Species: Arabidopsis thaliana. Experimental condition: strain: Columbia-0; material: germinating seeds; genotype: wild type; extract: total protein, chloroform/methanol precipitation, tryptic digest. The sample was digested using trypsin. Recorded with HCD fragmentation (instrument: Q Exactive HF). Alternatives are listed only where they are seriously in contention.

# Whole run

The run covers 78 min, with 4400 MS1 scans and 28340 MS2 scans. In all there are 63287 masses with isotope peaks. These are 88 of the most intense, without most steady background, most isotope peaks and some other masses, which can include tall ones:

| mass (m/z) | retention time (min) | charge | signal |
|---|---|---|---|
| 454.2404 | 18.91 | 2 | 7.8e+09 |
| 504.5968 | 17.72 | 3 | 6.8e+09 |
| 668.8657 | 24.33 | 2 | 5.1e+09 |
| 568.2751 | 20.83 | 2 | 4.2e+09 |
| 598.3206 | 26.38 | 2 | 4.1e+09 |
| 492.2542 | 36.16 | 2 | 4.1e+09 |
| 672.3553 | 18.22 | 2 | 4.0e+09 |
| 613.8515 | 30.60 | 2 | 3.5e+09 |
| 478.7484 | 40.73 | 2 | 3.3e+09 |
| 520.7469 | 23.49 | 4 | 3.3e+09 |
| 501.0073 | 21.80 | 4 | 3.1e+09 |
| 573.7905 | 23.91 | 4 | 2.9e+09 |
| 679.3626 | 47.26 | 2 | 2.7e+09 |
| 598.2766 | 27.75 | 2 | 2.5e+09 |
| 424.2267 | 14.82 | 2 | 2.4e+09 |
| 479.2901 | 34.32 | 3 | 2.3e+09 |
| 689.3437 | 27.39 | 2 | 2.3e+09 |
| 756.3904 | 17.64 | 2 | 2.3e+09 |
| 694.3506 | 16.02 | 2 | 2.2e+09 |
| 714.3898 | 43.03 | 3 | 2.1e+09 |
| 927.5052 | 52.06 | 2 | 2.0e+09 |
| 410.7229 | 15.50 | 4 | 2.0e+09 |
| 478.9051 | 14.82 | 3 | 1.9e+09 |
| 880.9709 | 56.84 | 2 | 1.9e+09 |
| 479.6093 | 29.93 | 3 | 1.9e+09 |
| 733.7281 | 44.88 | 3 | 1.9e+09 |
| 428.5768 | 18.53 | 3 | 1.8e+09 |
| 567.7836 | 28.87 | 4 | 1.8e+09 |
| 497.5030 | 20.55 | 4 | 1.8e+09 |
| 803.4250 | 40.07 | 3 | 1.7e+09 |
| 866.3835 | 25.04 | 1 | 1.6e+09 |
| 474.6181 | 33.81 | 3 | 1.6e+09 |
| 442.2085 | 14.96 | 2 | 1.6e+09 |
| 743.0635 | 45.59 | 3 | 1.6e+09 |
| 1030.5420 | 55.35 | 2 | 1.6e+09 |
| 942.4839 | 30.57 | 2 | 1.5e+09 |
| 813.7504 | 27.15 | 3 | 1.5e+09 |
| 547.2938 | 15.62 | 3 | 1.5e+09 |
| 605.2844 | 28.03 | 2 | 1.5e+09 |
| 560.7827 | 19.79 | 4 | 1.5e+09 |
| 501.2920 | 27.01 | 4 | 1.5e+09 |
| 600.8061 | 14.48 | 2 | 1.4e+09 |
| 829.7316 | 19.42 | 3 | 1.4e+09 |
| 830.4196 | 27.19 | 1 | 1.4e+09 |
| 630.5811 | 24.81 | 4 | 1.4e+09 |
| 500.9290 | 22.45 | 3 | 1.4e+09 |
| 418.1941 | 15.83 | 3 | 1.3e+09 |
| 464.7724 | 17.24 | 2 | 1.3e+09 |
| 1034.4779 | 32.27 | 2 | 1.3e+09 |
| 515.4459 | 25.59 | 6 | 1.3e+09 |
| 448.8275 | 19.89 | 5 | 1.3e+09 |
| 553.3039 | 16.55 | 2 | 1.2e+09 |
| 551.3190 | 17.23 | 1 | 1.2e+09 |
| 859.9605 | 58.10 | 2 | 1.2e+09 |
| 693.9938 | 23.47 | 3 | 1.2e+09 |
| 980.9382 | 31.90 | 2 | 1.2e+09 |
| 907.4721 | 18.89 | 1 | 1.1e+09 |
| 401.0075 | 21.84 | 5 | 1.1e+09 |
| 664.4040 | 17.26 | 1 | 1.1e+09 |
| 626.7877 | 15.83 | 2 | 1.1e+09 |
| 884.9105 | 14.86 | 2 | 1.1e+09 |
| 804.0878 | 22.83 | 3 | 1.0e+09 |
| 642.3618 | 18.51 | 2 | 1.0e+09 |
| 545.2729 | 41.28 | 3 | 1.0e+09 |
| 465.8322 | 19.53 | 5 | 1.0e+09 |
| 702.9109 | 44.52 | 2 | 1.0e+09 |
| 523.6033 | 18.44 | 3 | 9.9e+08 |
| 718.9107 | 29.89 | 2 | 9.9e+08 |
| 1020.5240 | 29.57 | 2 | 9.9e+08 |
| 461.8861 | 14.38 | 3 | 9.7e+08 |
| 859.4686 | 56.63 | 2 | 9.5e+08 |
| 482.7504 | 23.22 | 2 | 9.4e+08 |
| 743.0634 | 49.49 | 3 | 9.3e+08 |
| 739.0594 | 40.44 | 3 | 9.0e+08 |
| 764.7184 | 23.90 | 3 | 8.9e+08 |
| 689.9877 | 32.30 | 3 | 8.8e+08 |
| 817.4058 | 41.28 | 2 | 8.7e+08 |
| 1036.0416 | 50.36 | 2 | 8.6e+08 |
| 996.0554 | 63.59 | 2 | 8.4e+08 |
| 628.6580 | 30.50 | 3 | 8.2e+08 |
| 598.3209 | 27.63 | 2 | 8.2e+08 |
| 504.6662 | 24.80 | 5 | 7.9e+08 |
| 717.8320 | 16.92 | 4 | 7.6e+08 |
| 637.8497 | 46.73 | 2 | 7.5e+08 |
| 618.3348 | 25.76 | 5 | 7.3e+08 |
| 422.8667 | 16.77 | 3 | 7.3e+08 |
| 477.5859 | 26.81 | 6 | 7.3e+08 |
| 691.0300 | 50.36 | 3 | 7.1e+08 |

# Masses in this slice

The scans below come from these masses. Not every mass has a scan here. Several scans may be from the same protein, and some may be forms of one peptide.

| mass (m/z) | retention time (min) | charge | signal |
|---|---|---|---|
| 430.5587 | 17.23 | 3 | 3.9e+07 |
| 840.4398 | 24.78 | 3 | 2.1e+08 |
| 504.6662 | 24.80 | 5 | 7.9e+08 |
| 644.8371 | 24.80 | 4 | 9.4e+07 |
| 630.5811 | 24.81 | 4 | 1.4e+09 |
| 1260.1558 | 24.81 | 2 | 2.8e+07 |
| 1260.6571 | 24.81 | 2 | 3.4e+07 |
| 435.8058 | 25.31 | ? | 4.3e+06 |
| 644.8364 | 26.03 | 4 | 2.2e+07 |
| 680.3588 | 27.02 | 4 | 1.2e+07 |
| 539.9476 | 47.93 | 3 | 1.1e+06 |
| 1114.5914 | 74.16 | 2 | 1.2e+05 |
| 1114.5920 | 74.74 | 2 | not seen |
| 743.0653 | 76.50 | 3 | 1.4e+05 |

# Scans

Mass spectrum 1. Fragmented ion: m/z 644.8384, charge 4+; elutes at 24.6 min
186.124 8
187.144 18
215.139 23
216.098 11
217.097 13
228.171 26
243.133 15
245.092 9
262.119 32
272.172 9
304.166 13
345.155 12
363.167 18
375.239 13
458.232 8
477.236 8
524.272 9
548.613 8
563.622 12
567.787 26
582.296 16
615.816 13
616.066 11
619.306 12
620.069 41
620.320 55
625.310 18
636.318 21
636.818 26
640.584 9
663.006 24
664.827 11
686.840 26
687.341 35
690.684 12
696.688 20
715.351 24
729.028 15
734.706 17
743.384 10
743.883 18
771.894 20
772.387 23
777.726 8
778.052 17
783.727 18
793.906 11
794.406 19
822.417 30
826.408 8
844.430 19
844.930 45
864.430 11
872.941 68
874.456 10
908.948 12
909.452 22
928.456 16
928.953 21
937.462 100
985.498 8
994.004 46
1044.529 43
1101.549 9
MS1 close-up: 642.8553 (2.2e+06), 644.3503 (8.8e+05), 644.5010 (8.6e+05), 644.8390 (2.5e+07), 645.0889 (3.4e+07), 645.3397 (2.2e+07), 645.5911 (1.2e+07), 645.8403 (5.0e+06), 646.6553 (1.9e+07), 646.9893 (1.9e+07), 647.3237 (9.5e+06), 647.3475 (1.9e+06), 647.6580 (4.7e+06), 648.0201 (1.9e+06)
Peak assignments:
272.172 → y2
524.272 → y10 2+
567.787 → y11 2+
664.827 → y12 2+
715.351 → y13 2+
477.236 → y13 3+
771.894 → y14 2+
822.417 → y15 2+
548.613 → y15 3+
872.941 → y16 2+
582.296 → y16 3+
937.462 → y17 2+
625.310 → y17 3+
994.004 → y18 2+
663.006 → y18 3+
1044.529 → y19 2+
696.688 → y19 3+
1101.549 → y20 2+
734.706 → y20 3+
783.727 → y21 3+
620.069 → y22 4+
228.171 → b2
375.239 → b3
864.430 → y16-NH3 2+
928.456 → y17-H2O 2+
928.953 → y17-NH3 2+
985.498 → y18-NH3 2+
640.584 → p-NH3 4+
187.144 → TL-CO internal
215.139 → TL internal
216.098 → NT internal
243.133 → LE internal
262.119 → FN internal
345.155 → FNT-H2O internal
363.167 → FNT internal
620.320 → y22 4+ 13C
Sequence: VKFNTLETTLTH(cam)SSGPASYGRPR (65%); alternatively VKFNTLE(cam)TTLTHSSGPASYGRPR (5%)

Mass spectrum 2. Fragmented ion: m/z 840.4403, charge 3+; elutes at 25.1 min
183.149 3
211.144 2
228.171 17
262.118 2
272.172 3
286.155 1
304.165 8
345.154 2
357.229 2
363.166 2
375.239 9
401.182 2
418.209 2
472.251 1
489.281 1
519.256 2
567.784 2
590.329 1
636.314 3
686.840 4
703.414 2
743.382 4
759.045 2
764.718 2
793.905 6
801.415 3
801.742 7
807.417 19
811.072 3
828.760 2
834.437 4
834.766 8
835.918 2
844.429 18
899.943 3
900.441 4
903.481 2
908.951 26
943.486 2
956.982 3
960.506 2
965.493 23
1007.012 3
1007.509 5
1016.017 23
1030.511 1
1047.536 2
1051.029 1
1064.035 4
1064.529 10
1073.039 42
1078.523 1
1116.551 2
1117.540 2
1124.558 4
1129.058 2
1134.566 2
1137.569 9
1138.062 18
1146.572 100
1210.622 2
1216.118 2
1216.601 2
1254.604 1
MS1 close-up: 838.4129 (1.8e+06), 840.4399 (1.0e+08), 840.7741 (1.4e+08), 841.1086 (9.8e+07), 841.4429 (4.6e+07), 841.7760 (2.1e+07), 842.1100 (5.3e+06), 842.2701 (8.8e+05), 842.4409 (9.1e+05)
Peak assignments:
272.172 → y2
903.481 → y8
960.506 → y9
1047.536 → y10
1134.566 → y11
567.784 → y11 2+
636.314 → y12 2+
686.840 → y13 2+
743.382 → y14 2+
793.905 → y15 2+
844.429 → y16 2+
908.951 → y17 2+
965.493 → y18 2+
1016.017 → y19 2+
1073.039 → y20 2+
1146.572 → y21 2+
764.718 → y21 3+
1210.622 → y22 2+
807.417 → y22 3+
228.171 → b2
375.239 → b3
489.281 → b4
590.329 → b5
703.414 → b6
1030.511 → y10-NH3
1116.551 → y11-H2O
1117.540 → y11-NH3
1254.604 → y12-NH3
835.918 → y16-NH3 2+
899.943 → y17-H2O 2+
900.441 → y17-NH3 2+
956.982 → y18-NH3 2+
1007.012 → y19-H2O 2+
1007.509 → y19-NH3 2+
1064.035 → y20-H2O 2+
1064.529 → y20-NH3 2+
1137.569 → y21-H2O 2+
1138.062 → y21-NH3 2+
211.144 → b2-NH3
357.229 → b3-H2O
472.251 → b4-NH3
834.437 → p-H2O 3+
834.766 → p-NH3 3+
262.118 → FN internal
345.154 → FNT-H2O internal
363.166 → FNT internal
Sequence: VKFNTLETTLTHSSGPASYGRPR (99%)

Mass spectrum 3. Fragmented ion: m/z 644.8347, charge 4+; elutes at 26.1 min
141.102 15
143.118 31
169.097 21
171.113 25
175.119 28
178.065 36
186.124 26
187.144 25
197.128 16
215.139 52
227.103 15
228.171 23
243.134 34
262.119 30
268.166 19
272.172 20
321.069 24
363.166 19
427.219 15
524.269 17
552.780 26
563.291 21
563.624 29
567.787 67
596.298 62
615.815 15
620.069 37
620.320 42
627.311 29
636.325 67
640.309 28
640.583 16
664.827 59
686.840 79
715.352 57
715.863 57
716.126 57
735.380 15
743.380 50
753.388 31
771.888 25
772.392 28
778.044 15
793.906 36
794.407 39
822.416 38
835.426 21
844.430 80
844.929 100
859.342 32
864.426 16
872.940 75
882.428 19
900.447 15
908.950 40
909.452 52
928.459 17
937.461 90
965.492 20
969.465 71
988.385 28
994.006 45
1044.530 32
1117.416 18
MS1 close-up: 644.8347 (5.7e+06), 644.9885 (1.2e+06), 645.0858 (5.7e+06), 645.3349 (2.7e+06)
Against scan 2, the neutral mass is about 57.01 Da heavier. Recurring here: scan 2's b2, y2 and y11 2+. Shifted by that mass, divided by the ion's charge: that scan's y12 2+ to 664.827, y13 2+ to 715.352, y14 2+ to 771.888, y15 2+ to 822.416, y16 2+ to 872.940.
Peak assignments:
175.119 → y1
272.172 → y2
524.269 → y10 2+
567.787 → y11 2+
664.827 → y12 2+
715.352 → y13 2+
771.888 → y14 2+
822.416 → y15 2+
872.940 → y16 2+
937.461 → y17 2+
994.006 → y18 2+
1044.530 → y19 2+
620.069 → y22 4+
228.171 → b2
864.426 → y16-NH3 2+
928.459 → y17-H2O 2+
640.583 → p-NH3 4+
363.166 → FNT internal
620.320 → y22 4+ 13C
772.392 → y14 2+ 13C
Sequence: VKFNTLETTLTH(cam)SSGPASYGRPR (60%); alternatively VKFNTLE(cam)TTLTHSSGPASYGRPR (10%)

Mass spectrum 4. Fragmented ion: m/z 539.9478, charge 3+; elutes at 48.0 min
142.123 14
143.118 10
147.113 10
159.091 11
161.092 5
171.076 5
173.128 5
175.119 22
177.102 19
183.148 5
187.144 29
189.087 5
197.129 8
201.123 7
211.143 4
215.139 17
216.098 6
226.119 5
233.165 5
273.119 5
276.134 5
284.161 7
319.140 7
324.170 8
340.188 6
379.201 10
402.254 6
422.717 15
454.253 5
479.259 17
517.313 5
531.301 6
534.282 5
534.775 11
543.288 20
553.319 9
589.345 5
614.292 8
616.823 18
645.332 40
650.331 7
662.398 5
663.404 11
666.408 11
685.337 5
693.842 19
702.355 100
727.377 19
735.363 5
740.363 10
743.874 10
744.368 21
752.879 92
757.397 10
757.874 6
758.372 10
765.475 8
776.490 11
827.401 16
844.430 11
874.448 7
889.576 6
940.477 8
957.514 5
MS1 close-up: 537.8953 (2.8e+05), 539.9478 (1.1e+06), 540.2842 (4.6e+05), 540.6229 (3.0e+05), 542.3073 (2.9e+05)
Peak assignments:
175.119 → y1
402.254 → y3
531.301 → y4
757.397 → y6
379.201 → y6 2+
844.430 → y7
422.717 → y7 2+
957.514 → y8
479.259 → y8 2+
543.288 → y9 2+
616.823 → y10 2+
645.332 → y11 2+
702.355 → y12 2+
752.879 → y13 2+
215.139 → b2
740.363 → y6-NH3
827.401 → y7-NH3
534.775 → y9-NH3 2+
693.842 → y12-NH3 2+
743.874 → y13-H2O 2+
744.368 → y13-NH3 2+
197.129 → b2-H2O
187.144 → a2
173.128 → IS-CO internal
201.123 → IS internal
216.098 → TN internal
273.119 → TNG internal
276.134 → FQ internal
319.140 → NGF internal
Sequence: ITNGFQISPEEARR (99%)

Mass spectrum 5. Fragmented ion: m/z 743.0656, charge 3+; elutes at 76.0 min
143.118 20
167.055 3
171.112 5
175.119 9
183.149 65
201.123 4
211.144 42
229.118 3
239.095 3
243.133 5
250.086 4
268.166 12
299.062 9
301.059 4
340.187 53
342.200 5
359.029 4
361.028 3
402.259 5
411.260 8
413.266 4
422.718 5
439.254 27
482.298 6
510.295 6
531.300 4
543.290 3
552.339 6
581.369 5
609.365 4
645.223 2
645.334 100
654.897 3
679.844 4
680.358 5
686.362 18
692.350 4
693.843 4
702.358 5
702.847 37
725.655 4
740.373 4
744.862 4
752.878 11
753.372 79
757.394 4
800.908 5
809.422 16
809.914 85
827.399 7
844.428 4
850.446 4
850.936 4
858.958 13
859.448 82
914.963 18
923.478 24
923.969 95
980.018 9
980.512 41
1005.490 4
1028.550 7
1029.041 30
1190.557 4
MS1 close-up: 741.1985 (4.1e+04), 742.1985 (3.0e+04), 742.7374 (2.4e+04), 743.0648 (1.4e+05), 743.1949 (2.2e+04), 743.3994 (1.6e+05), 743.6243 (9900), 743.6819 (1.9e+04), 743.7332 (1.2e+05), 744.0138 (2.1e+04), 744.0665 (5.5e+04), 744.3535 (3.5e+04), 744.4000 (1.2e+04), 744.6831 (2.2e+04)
Compared with scan 4, this peptide measures about 609.35 Da heavier. Shared peaks include scan 4's y1, y3, y4, y6, y7, y7 2+, y9 2+ and y11 2+.
Peak assignments:
175.119 → y1
402.259 → y3
531.300 → y4
757.394 → y6
844.428 → y7
422.718 → y7 2+
543.290 → y9 2+
645.334 → y11 2+
702.847 → y12 2+
753.372 → y13 2+
809.914 → y14 2+
859.448 → y15 2+
923.969 → y16 2+
980.512 → y17 2+
1029.041 → y18 2+
686.362 → y18 3+
171.112 → b2
268.166 → b3
510.295 → b5
609.365 → b6
740.373 → y6-NH3
827.399 → y7-NH3
693.843 → y12-H2O 2+
744.862 → y13-NH3 2+
800.908 → y14-H2O 2+
850.446 → y15-H2O 2+
850.936 → y15-NH3 2+
914.963 → y16-H2O 2+
143.118 → a2
482.298 → a5
581.369 → a6
183.149 → LP-CO internal
201.123 → IS internal
211.144 → LP internal
229.118 → EV internal
243.133 → LE internal
340.187 → PLE internal
342.200 → LEV internal
439.254 → PLEV internal
552.339 → PLEVI internal
Sequence: GLPLEVITN(deam)GFQISPEEARR (98%)

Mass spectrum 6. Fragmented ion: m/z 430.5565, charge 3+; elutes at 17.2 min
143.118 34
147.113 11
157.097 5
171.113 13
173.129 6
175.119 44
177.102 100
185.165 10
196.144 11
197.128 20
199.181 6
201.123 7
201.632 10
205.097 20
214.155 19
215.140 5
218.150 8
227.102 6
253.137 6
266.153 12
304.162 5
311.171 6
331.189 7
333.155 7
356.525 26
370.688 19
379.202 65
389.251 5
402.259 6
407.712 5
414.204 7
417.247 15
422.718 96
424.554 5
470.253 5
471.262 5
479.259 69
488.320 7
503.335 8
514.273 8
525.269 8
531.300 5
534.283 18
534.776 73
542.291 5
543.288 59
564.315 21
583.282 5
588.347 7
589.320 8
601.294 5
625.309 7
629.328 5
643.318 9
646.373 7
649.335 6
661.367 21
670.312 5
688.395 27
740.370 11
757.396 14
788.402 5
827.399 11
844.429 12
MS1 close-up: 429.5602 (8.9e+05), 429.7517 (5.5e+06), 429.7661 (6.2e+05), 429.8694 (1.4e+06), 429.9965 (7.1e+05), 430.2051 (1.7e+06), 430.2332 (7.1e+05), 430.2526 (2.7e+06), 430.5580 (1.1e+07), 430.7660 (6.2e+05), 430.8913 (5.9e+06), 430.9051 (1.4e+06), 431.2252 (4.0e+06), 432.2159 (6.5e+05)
Against scan 4, this peptide measures about 328.17 Da lighter. Recurring here: scan 4's y3, y4, y6, y6 2+, y7, y7 2+, y8 2+ and y9 2+.
Peak assignments:
175.119 → y1
402.259 → y3
201.632 → y3 2+
531.300 → y4
266.153 → y4 2+
757.396 → y6
379.202 → y6 2+
844.429 → y7
422.718 → y7 2+
479.259 → y8 2+
543.288 → y9 2+
205.097 → b2
333.155 → b3
514.273 → y4-NH3
643.318 → y5-NH3
740.370 → y6-NH3
370.688 → y6-NH3 2+
827.399 → y7-NH3
414.204 → y7-NH3 2+
470.253 → y8-H2O 2+
534.283 → y9-H2O 2+
534.776 → y9-NH3 2+
177.102 → a2
424.554 → p-H2O 3+
173.129 → IS-CO internal
201.123 → IS internal
227.102 → PE internal
583.282 → PEEAR internal
Sequence: GFQISPEEARR (99%)

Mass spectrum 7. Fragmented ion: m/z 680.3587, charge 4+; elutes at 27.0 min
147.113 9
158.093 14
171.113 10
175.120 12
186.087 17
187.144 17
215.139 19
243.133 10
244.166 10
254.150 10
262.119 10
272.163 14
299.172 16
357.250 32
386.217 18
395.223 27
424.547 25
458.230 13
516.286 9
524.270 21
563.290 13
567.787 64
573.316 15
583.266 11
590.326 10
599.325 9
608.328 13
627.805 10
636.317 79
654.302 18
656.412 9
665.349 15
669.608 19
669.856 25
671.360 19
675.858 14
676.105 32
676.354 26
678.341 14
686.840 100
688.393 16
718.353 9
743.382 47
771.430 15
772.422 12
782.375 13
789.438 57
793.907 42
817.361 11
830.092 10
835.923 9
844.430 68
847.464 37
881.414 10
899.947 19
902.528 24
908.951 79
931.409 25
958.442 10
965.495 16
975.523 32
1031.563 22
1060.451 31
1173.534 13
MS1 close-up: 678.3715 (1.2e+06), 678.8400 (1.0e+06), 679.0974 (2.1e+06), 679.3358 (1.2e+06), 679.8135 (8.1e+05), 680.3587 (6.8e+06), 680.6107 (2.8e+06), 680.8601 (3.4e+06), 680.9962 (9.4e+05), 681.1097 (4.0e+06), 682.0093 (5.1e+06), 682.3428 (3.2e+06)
Peak assignments:
175.120 → y1
524.270 → y10 2+
567.787 → y11 2+
636.317 → y12 2+
424.547 → y12 3+
686.840 → y13 2+
458.230 → y13 3+
743.382 → y14 2+
793.907 → y15 2+
844.430 → y16 2+
563.290 → y16 3+
908.951 → y17 2+
965.495 → y18 2+
688.393 → b5
789.438 → b6
395.223 → b6 2+
902.528 → b7
1031.563 → b8
516.286 → b8 2+
158.093 → y1-NH3
627.805 → y12-NH3 2+
835.923 → y16-NH3 2+
671.360 → b5-NH3
771.430 → b6-H2O
386.217 → b6-H2O 2+
608.328 → b10-H2O 2+
675.858 → p-H2O 4+
676.105 → p-NH3 4+
187.144 → TL-CO internal
215.139 → TL internal
243.133 → LE internal
262.119 → FN internal
676.354 → p-NH3 4+ 13C
Sequence: (carb)-RVKFNTLETTLTHSSGPASYGRPR (15%); alternatively RVK(carb)FNTLETTLTHSSGPASYGRPR (10%)

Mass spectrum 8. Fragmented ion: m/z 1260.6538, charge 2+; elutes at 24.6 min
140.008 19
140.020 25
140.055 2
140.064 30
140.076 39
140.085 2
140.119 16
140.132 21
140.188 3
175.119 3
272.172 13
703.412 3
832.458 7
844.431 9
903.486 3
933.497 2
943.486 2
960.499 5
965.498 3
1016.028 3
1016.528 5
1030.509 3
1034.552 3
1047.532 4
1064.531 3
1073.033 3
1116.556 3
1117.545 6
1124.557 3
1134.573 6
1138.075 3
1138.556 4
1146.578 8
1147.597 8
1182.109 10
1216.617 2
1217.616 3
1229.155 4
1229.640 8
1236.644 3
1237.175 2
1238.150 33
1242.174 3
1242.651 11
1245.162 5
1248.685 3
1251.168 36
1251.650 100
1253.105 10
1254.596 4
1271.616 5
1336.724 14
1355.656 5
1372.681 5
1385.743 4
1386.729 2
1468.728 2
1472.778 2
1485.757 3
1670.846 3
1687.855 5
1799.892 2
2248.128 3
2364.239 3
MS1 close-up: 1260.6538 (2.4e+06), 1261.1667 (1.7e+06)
Peak assignments:
175.119 → y1
272.172 → y2
903.486 → y8
960.499 → y9
1047.532 → y10
1134.573 → y11
1271.616 → y12
1372.681 → y13
1485.757 → y14
1687.855 → y16
844.431 → y16 2+
965.498 → y18 2+
1016.028 → y19 2+
1073.033 → y20 2+
1146.578 → y21 2+
703.412 → b6
832.458 → b7
933.497 → b8
1034.552 → b9
1248.685 → b11
1385.743 → b12
1472.778 → b13
2248.128 → b21
1124.557 → b21 2+
943.486 → y9-NH3
1030.509 → y10-NH3
1116.556 → y11-H2O
1117.545 → y11-NH3
1254.596 → y12-NH3
1355.656 → y13-NH3
1468.728 → y14-NH3
1670.846 → y16-NH3
1799.892 → y17-NH3
1064.531 → y20-NH3 2+
1138.075 → y21-NH3 2+
1016.528 → b9-H2O
1251.168 → p-H2O 2+
1251.650 → p-NH3 2+
Sequence: VKFNTLETTLTHSSGPASYGRPR as its M+1 isotope (99%)

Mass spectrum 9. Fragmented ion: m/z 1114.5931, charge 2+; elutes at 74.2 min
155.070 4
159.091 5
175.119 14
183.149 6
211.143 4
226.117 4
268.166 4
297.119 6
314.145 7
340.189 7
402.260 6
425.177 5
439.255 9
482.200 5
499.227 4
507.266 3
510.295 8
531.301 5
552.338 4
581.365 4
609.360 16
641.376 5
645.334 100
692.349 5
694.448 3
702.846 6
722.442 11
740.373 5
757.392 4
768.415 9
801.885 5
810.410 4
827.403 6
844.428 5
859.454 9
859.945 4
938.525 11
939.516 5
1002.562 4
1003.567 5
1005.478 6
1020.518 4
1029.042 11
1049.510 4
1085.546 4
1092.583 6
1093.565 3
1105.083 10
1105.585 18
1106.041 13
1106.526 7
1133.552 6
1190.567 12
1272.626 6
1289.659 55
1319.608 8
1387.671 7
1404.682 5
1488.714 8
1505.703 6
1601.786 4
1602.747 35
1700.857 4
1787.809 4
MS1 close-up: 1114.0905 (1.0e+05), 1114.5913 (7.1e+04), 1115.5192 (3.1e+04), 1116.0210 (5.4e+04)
Peak assignments:
175.119 → y1
402.260 → y3
531.301 → y4
757.392 → y6
844.428 → y7
1289.659 → y11
645.334 → y11 2+
1404.682 → y12
702.846 → y12 2+
859.454 → y15 2+
1029.042 → y18 2+
268.166 → b3
510.295 → b5
609.360 → b6
722.442 → b7
938.525 → b9
740.373 → y6-NH3
827.403 → y7-NH3
939.516 → y8-H2O
1272.626 → y11-NH3
1387.671 → y12-NH3
1488.714 → y13-NH3
1601.786 → y14-NH3
1700.857 → y15-NH3
1020.518 → y18-NH3 2+
581.365 → a6
694.448 → a7
1105.083 → p-H2O 2+
1105.585 → p-NH3 2+
183.149 → LP-CO internal
211.143 → LP internal
340.189 → PLE internal
439.255 → PLEV internal
552.338 → PLEVI internal
Sequence: GLPLEVITN(deam)GFQISPEEARR as its M+1 isotope (90%)

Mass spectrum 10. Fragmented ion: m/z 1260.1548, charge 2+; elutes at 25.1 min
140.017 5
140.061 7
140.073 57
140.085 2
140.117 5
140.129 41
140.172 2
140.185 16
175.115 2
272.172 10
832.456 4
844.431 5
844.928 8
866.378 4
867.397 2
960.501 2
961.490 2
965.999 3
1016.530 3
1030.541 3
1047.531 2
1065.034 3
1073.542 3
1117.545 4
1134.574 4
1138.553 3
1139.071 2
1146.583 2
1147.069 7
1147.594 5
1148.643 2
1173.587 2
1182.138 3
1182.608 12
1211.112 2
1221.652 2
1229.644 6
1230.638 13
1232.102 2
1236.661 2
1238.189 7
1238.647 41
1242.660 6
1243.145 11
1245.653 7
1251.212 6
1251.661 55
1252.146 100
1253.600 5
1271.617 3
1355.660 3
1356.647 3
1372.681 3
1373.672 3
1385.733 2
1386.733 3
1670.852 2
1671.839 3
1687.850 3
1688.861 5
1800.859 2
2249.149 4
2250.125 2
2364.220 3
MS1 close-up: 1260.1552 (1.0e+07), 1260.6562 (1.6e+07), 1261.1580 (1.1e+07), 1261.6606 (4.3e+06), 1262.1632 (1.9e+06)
The same neutral mass as scan 2, in a different charge state and at about the same time. The peaks in common include scan 2's y2, y9, y10, y11, y16 2+ and y21 2+.
Peak assignments:
272.172 → y2
960.501 → y9
1047.531 → y10
1134.574 → y11
1271.617 → y12
1372.681 → y13
1687.850 → y16
844.431 → y16 2+
1146.583 → y21 2+
832.456 → b7
1385.733 → b12
1117.545 → y11-NH3
1253.600 → y12-H2O
1355.660 → y13-NH3
1016.530 → b9-H2O
1251.661 → p-NH3 2+
844.928 → y16 2+ 13C
1386.733 → b12 13C
1688.861 → y16 13C
Sequence: VKFNTLETTLTHSSGPASYGRPR (90%)

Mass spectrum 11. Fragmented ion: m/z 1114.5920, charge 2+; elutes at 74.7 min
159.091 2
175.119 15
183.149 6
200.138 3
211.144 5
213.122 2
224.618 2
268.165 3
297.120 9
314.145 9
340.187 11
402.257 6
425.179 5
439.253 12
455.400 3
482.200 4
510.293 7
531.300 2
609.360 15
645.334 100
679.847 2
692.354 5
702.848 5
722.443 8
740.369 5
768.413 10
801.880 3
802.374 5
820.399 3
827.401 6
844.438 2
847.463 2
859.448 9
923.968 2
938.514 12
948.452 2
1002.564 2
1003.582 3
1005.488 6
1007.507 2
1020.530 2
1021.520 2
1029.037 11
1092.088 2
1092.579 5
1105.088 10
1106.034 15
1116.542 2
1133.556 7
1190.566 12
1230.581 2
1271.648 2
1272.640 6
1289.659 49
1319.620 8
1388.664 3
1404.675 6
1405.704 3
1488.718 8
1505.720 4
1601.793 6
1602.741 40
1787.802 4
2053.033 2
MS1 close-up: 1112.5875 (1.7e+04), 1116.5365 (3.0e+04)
Peak assignments:
175.119 → y1
402.257 → y3
531.300 → y4
1289.659 → y11
645.334 → y11 2+
1404.675 → y12
702.848 → y12 2+
1505.720 → y13
859.448 → y15 2+
923.968 → y16 2+
1029.037 → y18 2+
268.165 → b3
510.293 → b5
609.360 → b6
722.443 → b7
938.514 → b9
740.369 → y6-NH3
827.401 → y7-NH3
1271.648 → y11-H2O
1272.640 → y11-NH3
1488.718 → y13-NH3
1601.793 → y14-NH3
1020.530 → y18-NH3 2+
1105.088 → p-H2O 2+
183.149 → LP-CO internal
211.144 → LP internal
340.187 → PLE internal
439.253 → PLEV internal
Sequence: GLPLEVITN(deam)GFQISPEEARR as its M+1 isotope (90%)

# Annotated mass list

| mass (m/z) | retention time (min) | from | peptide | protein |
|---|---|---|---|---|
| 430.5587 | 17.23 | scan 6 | GFQISPEEARR | CRA1 |
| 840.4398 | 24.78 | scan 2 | VKFNTLETTLTHSSGPASYGRPR | CRA1 |
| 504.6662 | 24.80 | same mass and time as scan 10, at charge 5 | VKFNTLETTLTHSSGPASYGRPR | CRA1 |
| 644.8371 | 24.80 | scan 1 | VKFNTLETTLTH(cam)SSGPASYGRPR (uncertain) | CRA1, if the peptide is right |
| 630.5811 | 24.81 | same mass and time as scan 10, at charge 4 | VKFNTLETTLTHSSGPASYGRPR | CRA1 |
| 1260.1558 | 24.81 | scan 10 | VKFNTLETTLTHSSGPASYGRPR | CRA1 |
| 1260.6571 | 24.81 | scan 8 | VKFNTLETTLTHSSGPASYGRPR as its M+1 isotope | CRA1 |
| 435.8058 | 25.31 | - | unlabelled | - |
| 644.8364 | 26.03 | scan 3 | VKFNTLETTLTH(cam)SSGPASYGRPR (uncertain) | CRA1, if the peptide is right |
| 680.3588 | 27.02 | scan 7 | (carb)-RVKFNTLETTLTHSSGPASYGRPR (only a guess) | CRA1, if the peptide is right |
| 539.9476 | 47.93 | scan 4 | ITNGFQISPEEARR | CRA1 |
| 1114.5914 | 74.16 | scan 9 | GLPLEVITN(deam)GFQISPEEARR as its M+1 isotope | CRA1 |
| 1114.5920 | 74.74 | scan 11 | GLPLEVITN(deam)GFQISPEEARR as its M+1 isotope | CRA1 |
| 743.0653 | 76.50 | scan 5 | GLPLEVITN(deam)GFQISPEEARR | CRA1 |

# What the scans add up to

- Scans 2, 4, 5, 6, 8, 9, 10 and 11: 4 peptides of 12S seed storage protein CRA1 (CRA1, P15455). These scans cover residues 426-468 of its 472 residues. Scans 1, 3 and 7 may belong here too.